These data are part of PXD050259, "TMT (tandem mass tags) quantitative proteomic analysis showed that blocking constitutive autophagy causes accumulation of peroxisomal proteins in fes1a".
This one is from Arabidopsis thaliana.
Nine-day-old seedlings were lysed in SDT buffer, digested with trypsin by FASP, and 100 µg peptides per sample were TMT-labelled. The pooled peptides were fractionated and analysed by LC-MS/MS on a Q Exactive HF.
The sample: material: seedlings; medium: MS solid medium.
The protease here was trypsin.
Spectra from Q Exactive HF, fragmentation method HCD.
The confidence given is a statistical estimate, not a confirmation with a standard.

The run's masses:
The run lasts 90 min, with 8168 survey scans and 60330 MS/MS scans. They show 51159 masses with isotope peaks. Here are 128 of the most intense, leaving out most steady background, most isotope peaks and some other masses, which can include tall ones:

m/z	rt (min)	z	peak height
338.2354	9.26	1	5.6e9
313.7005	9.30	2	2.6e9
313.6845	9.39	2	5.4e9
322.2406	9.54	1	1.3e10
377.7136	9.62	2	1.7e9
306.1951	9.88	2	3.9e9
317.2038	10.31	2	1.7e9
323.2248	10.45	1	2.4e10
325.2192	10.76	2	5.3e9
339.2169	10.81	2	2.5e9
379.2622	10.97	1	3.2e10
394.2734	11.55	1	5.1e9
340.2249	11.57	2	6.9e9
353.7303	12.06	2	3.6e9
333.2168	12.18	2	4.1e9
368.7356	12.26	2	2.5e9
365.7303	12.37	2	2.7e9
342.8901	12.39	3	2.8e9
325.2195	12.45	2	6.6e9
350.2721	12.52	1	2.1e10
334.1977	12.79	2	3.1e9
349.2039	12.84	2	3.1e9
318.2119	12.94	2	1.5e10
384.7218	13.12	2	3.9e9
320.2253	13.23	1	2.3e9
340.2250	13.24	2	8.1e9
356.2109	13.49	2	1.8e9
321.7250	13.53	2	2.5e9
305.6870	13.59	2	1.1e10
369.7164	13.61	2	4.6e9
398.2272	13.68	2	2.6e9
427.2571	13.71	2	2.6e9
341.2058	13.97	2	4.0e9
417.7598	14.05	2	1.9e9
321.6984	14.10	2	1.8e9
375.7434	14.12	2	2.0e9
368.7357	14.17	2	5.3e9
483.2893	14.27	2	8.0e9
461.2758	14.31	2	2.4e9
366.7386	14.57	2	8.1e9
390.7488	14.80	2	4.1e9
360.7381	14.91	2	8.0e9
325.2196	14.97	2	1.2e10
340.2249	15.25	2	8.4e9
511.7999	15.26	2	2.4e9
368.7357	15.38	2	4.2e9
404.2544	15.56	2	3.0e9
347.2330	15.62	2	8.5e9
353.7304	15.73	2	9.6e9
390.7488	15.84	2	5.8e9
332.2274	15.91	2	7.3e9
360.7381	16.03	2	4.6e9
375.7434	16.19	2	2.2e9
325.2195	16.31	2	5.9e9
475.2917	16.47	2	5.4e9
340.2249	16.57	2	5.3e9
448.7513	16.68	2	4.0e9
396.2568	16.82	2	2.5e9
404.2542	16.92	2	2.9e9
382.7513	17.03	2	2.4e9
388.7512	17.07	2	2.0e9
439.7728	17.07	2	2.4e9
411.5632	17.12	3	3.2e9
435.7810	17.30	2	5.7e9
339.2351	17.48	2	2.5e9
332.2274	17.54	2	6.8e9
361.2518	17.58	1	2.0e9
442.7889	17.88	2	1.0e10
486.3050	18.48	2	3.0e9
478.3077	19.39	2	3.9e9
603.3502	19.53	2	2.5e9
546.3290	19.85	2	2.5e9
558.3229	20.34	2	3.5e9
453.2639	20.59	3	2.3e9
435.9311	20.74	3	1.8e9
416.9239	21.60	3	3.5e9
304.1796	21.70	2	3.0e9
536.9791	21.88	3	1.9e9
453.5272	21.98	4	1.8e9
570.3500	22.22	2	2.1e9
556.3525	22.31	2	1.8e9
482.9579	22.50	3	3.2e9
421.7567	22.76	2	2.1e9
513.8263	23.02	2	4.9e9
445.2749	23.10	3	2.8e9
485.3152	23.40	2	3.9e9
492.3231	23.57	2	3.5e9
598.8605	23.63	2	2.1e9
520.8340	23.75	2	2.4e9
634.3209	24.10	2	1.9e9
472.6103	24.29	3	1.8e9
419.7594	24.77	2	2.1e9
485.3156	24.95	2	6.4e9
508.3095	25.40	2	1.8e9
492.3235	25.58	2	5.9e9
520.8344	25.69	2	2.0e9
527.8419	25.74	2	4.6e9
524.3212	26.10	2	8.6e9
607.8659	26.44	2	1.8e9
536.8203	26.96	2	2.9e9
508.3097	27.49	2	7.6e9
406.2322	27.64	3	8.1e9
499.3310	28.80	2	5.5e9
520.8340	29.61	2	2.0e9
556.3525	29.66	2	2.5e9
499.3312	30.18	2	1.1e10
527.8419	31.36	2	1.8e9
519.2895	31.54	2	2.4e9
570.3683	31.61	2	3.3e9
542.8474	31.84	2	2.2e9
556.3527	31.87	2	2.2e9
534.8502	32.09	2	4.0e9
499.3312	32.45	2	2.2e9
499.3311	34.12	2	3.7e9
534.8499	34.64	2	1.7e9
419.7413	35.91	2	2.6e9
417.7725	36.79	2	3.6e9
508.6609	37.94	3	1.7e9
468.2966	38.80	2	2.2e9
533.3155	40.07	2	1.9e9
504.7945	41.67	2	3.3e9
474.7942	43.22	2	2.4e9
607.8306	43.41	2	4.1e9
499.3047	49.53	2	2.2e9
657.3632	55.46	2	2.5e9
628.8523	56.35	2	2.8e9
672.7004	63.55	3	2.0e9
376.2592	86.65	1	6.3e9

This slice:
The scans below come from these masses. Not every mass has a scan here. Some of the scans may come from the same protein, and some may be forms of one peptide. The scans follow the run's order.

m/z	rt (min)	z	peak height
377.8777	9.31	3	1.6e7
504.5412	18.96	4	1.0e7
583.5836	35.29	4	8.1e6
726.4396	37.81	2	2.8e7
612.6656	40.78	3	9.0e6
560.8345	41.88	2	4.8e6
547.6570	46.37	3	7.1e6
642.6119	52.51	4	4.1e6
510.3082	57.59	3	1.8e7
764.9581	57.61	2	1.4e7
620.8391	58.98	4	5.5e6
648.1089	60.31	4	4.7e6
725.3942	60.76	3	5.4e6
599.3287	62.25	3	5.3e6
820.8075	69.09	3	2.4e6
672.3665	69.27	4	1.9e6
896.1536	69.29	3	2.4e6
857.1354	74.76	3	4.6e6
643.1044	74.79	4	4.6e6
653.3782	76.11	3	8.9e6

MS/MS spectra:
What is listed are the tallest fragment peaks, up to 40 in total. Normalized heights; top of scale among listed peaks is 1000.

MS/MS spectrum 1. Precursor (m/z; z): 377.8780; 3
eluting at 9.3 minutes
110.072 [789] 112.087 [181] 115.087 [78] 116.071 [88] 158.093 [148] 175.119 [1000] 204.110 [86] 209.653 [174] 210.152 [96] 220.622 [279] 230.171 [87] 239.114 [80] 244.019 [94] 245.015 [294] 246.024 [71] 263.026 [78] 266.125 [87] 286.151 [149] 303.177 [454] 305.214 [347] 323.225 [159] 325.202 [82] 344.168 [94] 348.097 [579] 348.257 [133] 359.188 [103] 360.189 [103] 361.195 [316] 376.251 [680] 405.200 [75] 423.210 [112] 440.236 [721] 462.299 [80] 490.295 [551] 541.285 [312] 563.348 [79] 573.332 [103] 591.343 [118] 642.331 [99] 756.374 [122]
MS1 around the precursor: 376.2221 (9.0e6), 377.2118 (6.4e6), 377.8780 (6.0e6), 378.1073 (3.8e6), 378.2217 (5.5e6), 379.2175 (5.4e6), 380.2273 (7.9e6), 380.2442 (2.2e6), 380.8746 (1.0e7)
Candidate peptides: {"(tmtpro)-ANTTHQR": "confident"}
From: Early endosome antigen (PICC, F4ISU2)
Peak identities:
175.119,y_1
303.177,y_2
440.236,y_3
220.622,y_3^2+
541.285,y_4
642.331,y_5
756.374,y_6
376.251,b_1
490.295,b_2
591.343,b_3
158.093,y_1-17
286.151,y_2-17
423.210,y_3-17
573.332,b_3-18
348.257,a_1
462.299,a_2
563.348,a_3
239.114,int(TH)
266.125,int(HQ)
110.072,imm. H
112.087,imm. R-17
305.214,tag ion

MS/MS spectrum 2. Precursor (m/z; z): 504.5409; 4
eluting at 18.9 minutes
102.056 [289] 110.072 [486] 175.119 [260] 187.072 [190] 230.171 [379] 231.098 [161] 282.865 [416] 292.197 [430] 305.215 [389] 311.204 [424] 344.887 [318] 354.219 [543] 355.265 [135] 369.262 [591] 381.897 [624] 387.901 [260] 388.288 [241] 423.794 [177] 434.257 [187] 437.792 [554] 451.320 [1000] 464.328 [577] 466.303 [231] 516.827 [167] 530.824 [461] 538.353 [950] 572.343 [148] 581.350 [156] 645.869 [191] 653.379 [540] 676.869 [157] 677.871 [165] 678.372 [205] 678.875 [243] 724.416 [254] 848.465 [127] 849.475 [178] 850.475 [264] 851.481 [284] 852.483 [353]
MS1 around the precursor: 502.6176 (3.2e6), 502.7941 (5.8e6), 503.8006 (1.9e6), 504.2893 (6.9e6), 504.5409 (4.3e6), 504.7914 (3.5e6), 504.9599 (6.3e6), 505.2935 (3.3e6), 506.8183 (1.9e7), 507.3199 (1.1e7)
Candidate peptides: {"(tmtpro)-K(tmtpro)HGETEADSK(tmtpro) as its M+1 isotope": "confident"}
From: Early endosome antigen (PICC, F4ISU2)
Peak identities:
451.320,y_1
538.353,y_2
653.379,y_3
724.416,y_4
369.262,b_1^2+
437.792,b_2^2+
292.197,b_2^3+
466.303,b_3^2+
311.204,b_3^3+
530.824,b_4^2+
354.219,b_4^3+
581.350,b_5^2+
387.901,b_5^3+
645.869,b_6^2+
572.343,b_5-18^2+
187.072,int(GE)
231.098,int(ET)
102.056,imm. E
110.072,imm. H
305.215,tag ion

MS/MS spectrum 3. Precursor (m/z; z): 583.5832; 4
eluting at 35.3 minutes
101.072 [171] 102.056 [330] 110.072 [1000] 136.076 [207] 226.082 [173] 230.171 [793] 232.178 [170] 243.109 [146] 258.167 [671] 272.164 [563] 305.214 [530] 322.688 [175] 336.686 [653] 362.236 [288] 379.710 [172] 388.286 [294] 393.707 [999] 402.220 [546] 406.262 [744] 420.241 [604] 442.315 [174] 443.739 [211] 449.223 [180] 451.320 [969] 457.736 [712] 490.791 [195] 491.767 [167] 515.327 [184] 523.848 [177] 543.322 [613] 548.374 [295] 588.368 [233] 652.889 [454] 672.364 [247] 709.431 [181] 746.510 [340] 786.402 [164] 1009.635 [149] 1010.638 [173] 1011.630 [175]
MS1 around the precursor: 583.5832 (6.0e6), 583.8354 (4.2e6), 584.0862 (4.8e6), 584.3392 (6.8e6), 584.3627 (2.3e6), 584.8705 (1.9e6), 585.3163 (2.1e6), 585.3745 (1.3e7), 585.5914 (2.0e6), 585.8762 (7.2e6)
Candidate peptides: {"(tmtpro)-THENQIEEYK(tmtpro)K(tmtpro)": "confident"}
From: Early endosome antigen (PICC, F4ISU2)
Peak identities:
451.320,y_1
442.315,y_2^2+
523.848,y_3^2+
588.368,y_4^2+
652.889,y_5^2+
709.431,y_6^2+
406.262,b_1
543.322,b_2
272.164,b_2^2+
672.364,b_3
336.686,b_3^2+
786.402,b_4
393.707,b_4^2+
457.736,b_5^2+
449.223,b_5-17^2+
515.327,a_2
243.109,int(NQ)
101.072,imm. Q
102.056,imm. E
110.072,imm. H
136.076,imm. Y
305.214,tag ion

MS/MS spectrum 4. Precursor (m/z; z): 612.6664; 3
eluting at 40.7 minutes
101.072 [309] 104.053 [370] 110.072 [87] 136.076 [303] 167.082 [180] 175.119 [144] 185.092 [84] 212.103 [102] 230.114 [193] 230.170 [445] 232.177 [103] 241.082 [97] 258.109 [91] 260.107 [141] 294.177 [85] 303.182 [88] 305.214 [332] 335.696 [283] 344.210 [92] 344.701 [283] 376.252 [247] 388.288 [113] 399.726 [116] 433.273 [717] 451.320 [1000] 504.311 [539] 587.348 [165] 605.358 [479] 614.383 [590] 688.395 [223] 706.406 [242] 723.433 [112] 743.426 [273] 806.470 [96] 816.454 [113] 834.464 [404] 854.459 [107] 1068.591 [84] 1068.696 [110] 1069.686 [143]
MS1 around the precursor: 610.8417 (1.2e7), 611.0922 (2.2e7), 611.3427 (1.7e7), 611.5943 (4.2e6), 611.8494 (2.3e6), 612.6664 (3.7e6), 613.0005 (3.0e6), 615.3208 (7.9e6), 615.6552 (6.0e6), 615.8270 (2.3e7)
Candidate peptides: {"(tmtpro)-QATTQMQEYK(tmtpro)": "confident"}
From: Early endosome antigen (PICC, F4ISU2)
Peak identities:
451.320,y_1
614.383,y_2
743.426,y_3
433.273,b_1
504.311,b_2
605.358,b_3
706.406,b_4
834.464,b_5
854.459,y_4-17
587.348,b_3-18
688.395,b_4-18
816.454,b_5-18
806.470,a_5
212.103,int(TQ-18)
230.114,int(TQ)
258.109,int(QE)
260.107,int(QM)
101.072,imm. Q
104.053,imm. M
136.076,imm. Y
305.214,tag ion

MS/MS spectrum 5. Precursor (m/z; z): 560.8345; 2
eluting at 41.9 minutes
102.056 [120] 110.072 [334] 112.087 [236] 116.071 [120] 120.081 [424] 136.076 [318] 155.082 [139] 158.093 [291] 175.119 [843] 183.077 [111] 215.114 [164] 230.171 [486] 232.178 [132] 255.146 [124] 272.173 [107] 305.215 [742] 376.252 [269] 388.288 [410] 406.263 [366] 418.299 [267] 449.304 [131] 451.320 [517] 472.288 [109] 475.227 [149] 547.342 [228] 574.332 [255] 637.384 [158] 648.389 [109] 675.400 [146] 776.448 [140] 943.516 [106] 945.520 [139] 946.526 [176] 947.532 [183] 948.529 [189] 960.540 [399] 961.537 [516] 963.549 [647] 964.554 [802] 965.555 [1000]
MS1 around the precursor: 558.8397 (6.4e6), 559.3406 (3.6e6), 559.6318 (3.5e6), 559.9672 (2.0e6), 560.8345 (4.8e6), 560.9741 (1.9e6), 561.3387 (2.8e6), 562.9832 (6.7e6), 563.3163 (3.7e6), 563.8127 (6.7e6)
Candidate peptides: {"(tmtpro)-LEQTLGR": "confident"}
From: Early endosome antigen (PICC, F4ISU2)
Peak identities:
175.119,y_1
574.332,y_5
418.299,b_1
547.342,b_2
675.400,b_3
776.448,b_4
158.093,y_1-17
215.114,y_2-17
102.056,imm. E
112.087,imm. R-17
305.215,tag ion

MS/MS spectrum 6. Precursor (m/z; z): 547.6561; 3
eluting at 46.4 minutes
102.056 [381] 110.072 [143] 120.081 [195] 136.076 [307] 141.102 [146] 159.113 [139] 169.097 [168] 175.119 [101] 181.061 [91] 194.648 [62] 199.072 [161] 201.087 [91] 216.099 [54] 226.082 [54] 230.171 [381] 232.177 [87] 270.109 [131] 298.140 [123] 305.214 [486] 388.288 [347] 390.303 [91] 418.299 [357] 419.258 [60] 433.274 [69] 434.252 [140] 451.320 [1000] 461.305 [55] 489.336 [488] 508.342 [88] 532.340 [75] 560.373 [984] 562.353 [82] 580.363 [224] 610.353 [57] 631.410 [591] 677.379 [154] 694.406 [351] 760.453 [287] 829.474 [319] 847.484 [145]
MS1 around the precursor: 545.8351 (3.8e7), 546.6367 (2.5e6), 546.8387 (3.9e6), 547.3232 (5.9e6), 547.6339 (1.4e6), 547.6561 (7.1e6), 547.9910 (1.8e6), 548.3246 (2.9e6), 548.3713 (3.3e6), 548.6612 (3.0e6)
Candidate peptides: {"(tmtpro)-LAAAESVNEK(tmtpro) as its M+1 isotope": "confident"}
From: Early endosome antigen (PICC, F4ISU2)
Peak identities:
451.320,y_1
580.363,y_2
694.406,y_3
418.299,b_1
489.336,b_2
560.373,b_3
631.410,b_4
760.453,b_5
847.484,b_6
562.353,y_2-18
677.379,y_3-17
829.474,b_6-18
390.303,a_1
201.087,int(AE)
102.056,imm. E
305.214,tag ion

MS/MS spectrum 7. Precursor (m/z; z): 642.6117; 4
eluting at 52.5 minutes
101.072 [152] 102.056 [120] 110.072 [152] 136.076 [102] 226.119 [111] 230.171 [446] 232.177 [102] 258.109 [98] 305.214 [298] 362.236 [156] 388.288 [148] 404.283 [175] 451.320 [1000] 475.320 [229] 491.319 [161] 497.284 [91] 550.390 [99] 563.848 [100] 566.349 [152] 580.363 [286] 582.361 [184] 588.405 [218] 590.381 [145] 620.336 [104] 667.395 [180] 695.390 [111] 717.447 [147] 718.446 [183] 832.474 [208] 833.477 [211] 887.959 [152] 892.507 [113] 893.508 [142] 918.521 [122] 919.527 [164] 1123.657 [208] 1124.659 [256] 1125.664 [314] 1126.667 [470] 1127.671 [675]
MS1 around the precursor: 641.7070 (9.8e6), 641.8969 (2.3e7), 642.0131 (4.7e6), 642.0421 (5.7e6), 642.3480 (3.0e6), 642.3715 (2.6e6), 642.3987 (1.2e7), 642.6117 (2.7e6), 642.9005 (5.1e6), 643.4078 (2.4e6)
Candidate peptides: {"(tmtpro)-FNQK(tmtpro)ETESSDLVEK(tmtpro) as its M+1 isotope": "fairly confident"}
From: Early endosome antigen (PICC, F4ISU2)
Peak identities:
451.320,y_1
580.363,y_2
563.848,b_4^2+
887.959,b_10^2+
101.072,imm. Q
102.056,imm. E
305.214,tag ion

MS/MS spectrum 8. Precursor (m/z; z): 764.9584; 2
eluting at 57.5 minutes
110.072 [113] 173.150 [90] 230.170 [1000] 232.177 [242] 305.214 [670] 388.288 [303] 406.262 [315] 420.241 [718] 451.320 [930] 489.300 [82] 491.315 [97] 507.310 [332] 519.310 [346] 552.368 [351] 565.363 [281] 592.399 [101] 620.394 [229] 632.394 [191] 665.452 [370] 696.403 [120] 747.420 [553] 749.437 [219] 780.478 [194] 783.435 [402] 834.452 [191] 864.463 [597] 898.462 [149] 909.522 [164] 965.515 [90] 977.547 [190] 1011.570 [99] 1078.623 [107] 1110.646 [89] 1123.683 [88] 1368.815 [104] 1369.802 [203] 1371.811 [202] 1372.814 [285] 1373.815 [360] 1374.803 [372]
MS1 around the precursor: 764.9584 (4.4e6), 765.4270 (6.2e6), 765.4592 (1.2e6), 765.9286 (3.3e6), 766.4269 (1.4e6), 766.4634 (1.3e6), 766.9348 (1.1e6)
Candidate peptides: {"(tmtpro)-TTIEDLTK(tmtpro)": "confident"}
From: Early endosome antigen (PICC, F4ISU2)
Peak identities:
451.320,y_1
552.368,y_2
665.452,y_3
780.478,y_4
909.522,y_5
406.262,b_1
507.310,b_2
620.394,b_3
749.437,b_4
864.463,b_5
977.547,b_6
489.300,b_2-18
592.399,a_3
305.214,tag ion
Probably co-isolated: (tmtpro)-DVLDSMNK(tmtpro) (2+), giving b_2 519.310, y_2 565.363, b_3 632.394, y_3 696.403, b_4 747.420, y_4 783.435, b_5 834.452, y_5 898.462

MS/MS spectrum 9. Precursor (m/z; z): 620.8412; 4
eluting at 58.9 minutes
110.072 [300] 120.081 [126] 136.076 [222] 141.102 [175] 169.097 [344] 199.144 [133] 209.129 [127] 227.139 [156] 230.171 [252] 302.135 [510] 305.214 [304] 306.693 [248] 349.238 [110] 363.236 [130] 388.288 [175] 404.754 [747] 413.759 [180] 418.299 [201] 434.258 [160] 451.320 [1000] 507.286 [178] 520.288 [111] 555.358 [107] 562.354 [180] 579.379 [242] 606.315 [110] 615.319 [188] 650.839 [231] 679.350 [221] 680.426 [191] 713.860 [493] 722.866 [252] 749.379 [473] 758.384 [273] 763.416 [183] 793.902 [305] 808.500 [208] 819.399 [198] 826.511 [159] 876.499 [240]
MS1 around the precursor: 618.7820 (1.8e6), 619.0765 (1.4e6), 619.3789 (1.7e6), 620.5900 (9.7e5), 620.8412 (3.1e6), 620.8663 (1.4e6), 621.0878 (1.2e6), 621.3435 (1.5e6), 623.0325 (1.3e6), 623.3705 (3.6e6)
Candidate peptides: {"(tmtpro)-SLEELHSEAGSAAAAATQK(tmtpro) as its M+1 isotope": "confident"}
From: Early endosome antigen (PICC, F4ISU2)
Peak identities:
451.320,y_1
579.379,y_2
680.426,y_3
763.416,b_4
876.499,b_5
507.286,b_6^2+
615.319,b_8^2+
650.839,b_9^2+
679.350,b_10^2+
722.866,b_11^2+
758.384,b_12^2+
793.902,b_13^2+
562.354,y_2-17
606.315,b_8-18^2+
713.860,b_11-18^2+
749.379,b_12-18^2+
110.072,imm. H
305.214,tag ion

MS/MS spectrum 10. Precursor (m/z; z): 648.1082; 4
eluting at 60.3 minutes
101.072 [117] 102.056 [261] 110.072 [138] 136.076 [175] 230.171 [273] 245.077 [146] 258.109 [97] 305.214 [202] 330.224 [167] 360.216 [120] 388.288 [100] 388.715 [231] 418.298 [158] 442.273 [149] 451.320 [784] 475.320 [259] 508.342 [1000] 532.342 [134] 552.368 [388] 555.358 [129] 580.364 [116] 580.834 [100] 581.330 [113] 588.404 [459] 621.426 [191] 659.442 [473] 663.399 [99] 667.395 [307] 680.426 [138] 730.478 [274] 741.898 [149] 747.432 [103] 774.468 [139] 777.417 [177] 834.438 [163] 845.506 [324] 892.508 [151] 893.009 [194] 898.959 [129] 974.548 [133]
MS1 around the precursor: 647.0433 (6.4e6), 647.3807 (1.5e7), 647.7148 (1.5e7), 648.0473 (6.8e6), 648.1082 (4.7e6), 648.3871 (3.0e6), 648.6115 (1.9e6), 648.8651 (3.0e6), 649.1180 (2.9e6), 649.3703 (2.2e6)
Candidate peptides: {"(tmtpro)-LNLELANHGSEANELQTK(tmtpro)": "confident"}
From: Early endosome antigen (PICC, F4ISU2)
Peak identities:
451.320,y_1
552.368,y_2
680.426,y_3
418.298,b_1
532.342,b_2
774.468,b_4
741.898,b_11^2+
777.417,b_12^2+
834.438,b_13^2+
898.959,b_14^2+
663.399,y_3-17
101.072,imm. Q
102.056,imm. E
110.072,imm. H
305.214,tag ion
Probably co-isolated: (tmtpro)-GILAADESTGTIGK(tmtpro) (3+), giving b_2 475.320, y_2 508.342, b_3 588.404, y_3 621.426, b_4 659.442, b_5 730.478, b_6 845.506, b_7 974.548

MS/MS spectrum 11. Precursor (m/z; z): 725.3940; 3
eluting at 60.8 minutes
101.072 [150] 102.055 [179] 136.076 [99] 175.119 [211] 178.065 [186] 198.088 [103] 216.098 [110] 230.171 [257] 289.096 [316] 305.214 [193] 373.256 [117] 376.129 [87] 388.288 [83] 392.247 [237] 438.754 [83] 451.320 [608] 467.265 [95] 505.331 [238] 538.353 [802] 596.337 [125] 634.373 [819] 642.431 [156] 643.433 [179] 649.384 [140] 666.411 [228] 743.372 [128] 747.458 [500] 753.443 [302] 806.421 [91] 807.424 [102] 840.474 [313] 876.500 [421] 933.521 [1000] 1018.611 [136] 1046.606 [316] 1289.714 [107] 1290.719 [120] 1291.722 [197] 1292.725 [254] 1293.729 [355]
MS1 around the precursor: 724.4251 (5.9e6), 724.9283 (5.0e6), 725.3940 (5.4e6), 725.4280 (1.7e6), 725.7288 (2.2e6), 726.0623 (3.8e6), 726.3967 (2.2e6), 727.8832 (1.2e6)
Candidate peptides: {"(tmtpro)-SIELEGLC(cam)QSSQSK(tmtpro)": "confident"}
From: Early endosome antigen (PICC, F4ISU2)
Peak identities:
451.320,y_1
538.353,y_2
666.411,y_3
753.443,y_4
840.474,y_5
392.247,b_1
505.331,b_2
634.373,b_3
747.458,b_4
876.500,b_5
933.521,b_6
1046.606,b_7
649.384,y_3-17
1018.611,a_7
198.088,int(QS-18)
216.098,int(QS)
289.096,int(C(cam)Q)
376.129,int(C(cam)QS)
101.072,imm. Q
102.055,imm. E
305.214,tag ion

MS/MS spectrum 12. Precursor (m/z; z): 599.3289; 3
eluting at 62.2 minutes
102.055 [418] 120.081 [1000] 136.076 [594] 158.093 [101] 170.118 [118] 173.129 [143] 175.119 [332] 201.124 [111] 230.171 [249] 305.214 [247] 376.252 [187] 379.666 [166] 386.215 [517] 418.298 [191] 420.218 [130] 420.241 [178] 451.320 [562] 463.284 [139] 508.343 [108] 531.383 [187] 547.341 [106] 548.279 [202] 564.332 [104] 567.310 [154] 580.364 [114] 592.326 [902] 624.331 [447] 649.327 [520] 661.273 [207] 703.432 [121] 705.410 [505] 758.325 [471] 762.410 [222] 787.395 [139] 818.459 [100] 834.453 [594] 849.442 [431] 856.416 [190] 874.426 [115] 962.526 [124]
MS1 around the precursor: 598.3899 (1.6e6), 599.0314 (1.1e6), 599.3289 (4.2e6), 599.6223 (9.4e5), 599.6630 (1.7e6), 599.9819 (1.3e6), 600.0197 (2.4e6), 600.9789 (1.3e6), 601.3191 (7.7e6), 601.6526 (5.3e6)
Candidate peptides: {"(tmtpro)-ASELELSLTQSSAR": "confident"}
From: Early endosome antigen (PICC, F4ISU2)
Peak identities:
175.119,y_1
420.218,y_4
548.279,y_5
649.327,y_6
762.410,y_7
849.442,y_8
962.526,y_9
376.252,b_1
463.284,b_2
592.326,b_3
705.410,b_4
834.453,b_5
158.093,y_1-17
564.332,a_3
102.055,imm. E
305.214,tag ion

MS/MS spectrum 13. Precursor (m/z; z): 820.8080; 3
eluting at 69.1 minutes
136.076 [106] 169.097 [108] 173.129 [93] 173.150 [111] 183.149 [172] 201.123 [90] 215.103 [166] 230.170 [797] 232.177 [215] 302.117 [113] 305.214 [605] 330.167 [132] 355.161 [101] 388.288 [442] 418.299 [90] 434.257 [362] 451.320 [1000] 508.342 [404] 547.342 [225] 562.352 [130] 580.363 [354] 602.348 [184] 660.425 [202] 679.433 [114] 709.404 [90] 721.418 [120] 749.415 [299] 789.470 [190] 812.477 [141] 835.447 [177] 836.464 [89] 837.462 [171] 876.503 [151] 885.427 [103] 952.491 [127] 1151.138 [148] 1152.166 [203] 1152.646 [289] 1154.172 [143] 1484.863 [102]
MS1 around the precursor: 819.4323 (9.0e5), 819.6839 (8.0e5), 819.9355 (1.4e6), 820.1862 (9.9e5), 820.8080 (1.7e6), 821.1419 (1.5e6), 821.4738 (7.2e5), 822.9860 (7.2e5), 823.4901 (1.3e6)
Candidate peptides: {"(tmtpro)-ELLESLSK(tmtpro)DQEEK(tmtpro)": "confident"}
From: Early endosome antigen (PICC, F4ISU2)
Peak identities:
451.320,y_1
580.363,y_2
709.404,y_3
837.462,y_4
952.491,y_5
434.257,b_1
547.342,b_2
660.425,b_3
789.470,b_4
876.503,b_5
812.477,b_9^2+
562.352,y_2-18
330.167,int(LES)
305.214,tag ion

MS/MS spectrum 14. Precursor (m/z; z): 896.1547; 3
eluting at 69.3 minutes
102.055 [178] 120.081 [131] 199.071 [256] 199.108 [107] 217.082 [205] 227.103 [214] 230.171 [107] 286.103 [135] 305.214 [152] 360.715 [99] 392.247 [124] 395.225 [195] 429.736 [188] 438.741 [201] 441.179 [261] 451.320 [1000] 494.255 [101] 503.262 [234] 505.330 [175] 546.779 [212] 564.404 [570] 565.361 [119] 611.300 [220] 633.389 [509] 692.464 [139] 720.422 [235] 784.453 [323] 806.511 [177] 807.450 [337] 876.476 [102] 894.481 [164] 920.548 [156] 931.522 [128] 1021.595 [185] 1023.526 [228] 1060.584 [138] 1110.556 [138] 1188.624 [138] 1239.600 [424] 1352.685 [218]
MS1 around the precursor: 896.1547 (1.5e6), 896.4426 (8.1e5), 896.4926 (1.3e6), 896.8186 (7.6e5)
Candidate peptides: {"(tmtpro)-SLQSSSESELLAETNNQLK(tmtpro)": "confident"}
From: Early endosome antigen (PICC, F4ISU2)
Peak identities:
451.320,y_1
564.404,y_2
692.464,y_3
806.511,y_4
920.548,y_5
1021.595,y_6
392.247,b_1
505.330,b_2
633.389,b_3
720.422,b_4
807.450,b_5
894.481,b_6
1023.526,b_7
1110.556,b_8
1239.600,b_9
1352.685,b_10
876.476,b_6-18
199.071,int(SE-18)
217.082,int(SE)
102.055,imm. E
305.214,tag ion

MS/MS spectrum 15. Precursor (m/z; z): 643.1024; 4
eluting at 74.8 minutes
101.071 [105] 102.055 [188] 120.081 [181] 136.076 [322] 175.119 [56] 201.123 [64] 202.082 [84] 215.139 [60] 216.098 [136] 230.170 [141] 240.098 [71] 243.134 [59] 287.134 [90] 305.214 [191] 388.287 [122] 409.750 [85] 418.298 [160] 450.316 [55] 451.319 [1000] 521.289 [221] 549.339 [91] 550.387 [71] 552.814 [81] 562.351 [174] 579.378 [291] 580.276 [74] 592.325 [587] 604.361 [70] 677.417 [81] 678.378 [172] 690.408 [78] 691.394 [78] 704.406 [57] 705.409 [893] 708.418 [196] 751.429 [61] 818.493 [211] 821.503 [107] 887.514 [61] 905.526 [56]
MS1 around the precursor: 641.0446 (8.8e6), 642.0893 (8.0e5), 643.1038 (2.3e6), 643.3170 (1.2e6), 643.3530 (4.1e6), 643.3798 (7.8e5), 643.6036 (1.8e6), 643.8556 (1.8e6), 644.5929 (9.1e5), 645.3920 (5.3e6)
Candidate peptides: {"(tmtpro)-TDALLSQALSNNSELEQK(tmtpro)": "confident"}
From: Early endosome antigen (PICC, F4ISU2)
Peak identities:
451.319,y_1
579.378,y_2
708.418,y_3
821.503,y_4
521.289,b_2
592.325,b_3
705.409,b_4
818.493,b_5
905.526,b_6
562.351,y_2-17
690.408,y_3-18
691.394,y_3-17
887.514,b_6-18
677.417,a_4
201.123,int(LS)
202.082,int(SN)
215.139,int(EL-28)
216.098,int(SQ)
243.134,int(EL)
287.134,int(SQA)
101.071,imm. Q
102.055,imm. E
305.214,tag ion

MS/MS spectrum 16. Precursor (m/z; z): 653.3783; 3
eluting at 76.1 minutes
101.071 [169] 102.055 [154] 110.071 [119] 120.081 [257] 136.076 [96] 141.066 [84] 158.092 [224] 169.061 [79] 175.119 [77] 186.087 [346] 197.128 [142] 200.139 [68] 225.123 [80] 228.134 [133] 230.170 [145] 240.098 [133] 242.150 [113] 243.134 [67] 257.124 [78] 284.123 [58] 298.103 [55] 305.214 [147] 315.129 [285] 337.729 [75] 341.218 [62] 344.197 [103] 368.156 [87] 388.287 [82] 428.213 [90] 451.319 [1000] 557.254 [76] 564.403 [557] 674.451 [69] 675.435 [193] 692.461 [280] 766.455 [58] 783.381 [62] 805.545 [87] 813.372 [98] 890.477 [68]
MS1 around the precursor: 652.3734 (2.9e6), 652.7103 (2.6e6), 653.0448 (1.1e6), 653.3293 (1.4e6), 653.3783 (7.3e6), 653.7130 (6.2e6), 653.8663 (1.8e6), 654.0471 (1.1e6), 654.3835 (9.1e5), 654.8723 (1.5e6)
Candidate peptides: {"NAELEQQLNLLQLK(tmtpro)": "confident"}
From: Early endosome antigen (PICC, F4ISU2)
Peak identities:
451.319,y_1
564.403,y_2
692.461,y_3
805.545,y_4
186.087,b_2
315.129,b_3
428.213,b_4
557.254,b_5
813.372,b_7
674.451,y_3-18
675.435,y_3-17
169.061,b_2-17
298.103,b_3-17
158.092,a_2
200.139,int(LN-28)
225.123,int(EL-18)
228.134,int(LN)
242.150,int(QL)
243.134,int(EL)
257.124,int(QQ)
341.218,int(LNL)
101.071,imm. Q
102.055,imm. E
305.214,tag ion

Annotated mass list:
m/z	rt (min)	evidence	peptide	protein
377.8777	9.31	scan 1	(tmtpro)-ANTTHQR	PICC
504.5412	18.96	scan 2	(tmtpro)-K(tmtpro)HGETEADSK(tmtpro) as its M+1 isotope	PICC
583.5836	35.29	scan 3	(tmtpro)-THENQIEEYK(tmtpro)K(tmtpro)	PICC
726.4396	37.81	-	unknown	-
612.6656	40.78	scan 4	(tmtpro)-QATTQMQEYK(tmtpro)	PICC
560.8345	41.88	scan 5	(tmtpro)-LEQTLGR	PICC
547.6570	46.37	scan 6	(tmtpro)-LAAAESVNEK(tmtpro) as its M+1 isotope	PICC
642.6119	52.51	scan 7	(tmtpro)-FNQK(tmtpro)ETESSDLVEK(tmtpro) as its M+1 isotope	PICC
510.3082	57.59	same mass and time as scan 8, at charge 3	(tmtpro)-TTIEDLTK(tmtpro)	PICC
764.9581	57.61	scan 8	(tmtpro)-TTIEDLTK(tmtpro)	PICC
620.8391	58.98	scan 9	(tmtpro)-SLEELHSEAGSAAAAATQK(tmtpro) as its M+1 isotope	PICC
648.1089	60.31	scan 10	(tmtpro)-LNLELANHGSEANELQTK(tmtpro)	PICC
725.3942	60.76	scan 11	(tmtpro)-SIELEGLC(cam)QSSQSK(tmtpro)	PICC
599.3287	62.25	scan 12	(tmtpro)-ASELELSLTQSSAR	PICC
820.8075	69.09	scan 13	(tmtpro)-ELLESLSK(tmtpro)DQEEK(tmtpro)	PICC
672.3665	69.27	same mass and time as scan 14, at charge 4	(tmtpro)-SLQSSSESELLAETNNQLK(tmtpro)	PICC
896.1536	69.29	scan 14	(tmtpro)-SLQSSSESELLAETNNQLK(tmtpro)	PICC
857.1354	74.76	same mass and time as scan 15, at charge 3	(tmtpro)-TDALLSQALSNNSELEQK(tmtpro)	PICC
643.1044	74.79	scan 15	(tmtpro)-TDALLSQALSNNSELEQK(tmtpro)	PICC
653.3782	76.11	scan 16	NAELEQQLNLLQLK(tmtpro)	PICC

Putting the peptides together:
- Scans 1, 2, 3, 4, 5, 6, 7, 8, 9, 10, 11, 12, 13, 14, 15 and 16: 16 peptides of Early endosome antigen (PICC, F4ISU2). These scans cover residues 371-383, 436-453, 456-474, 510-523, 554-563, 566-579, 601-621, 656-665, 857-873, 885-903, 934-947, 950-960, 1014-1031 and 1051-1058 of its 1333 residues.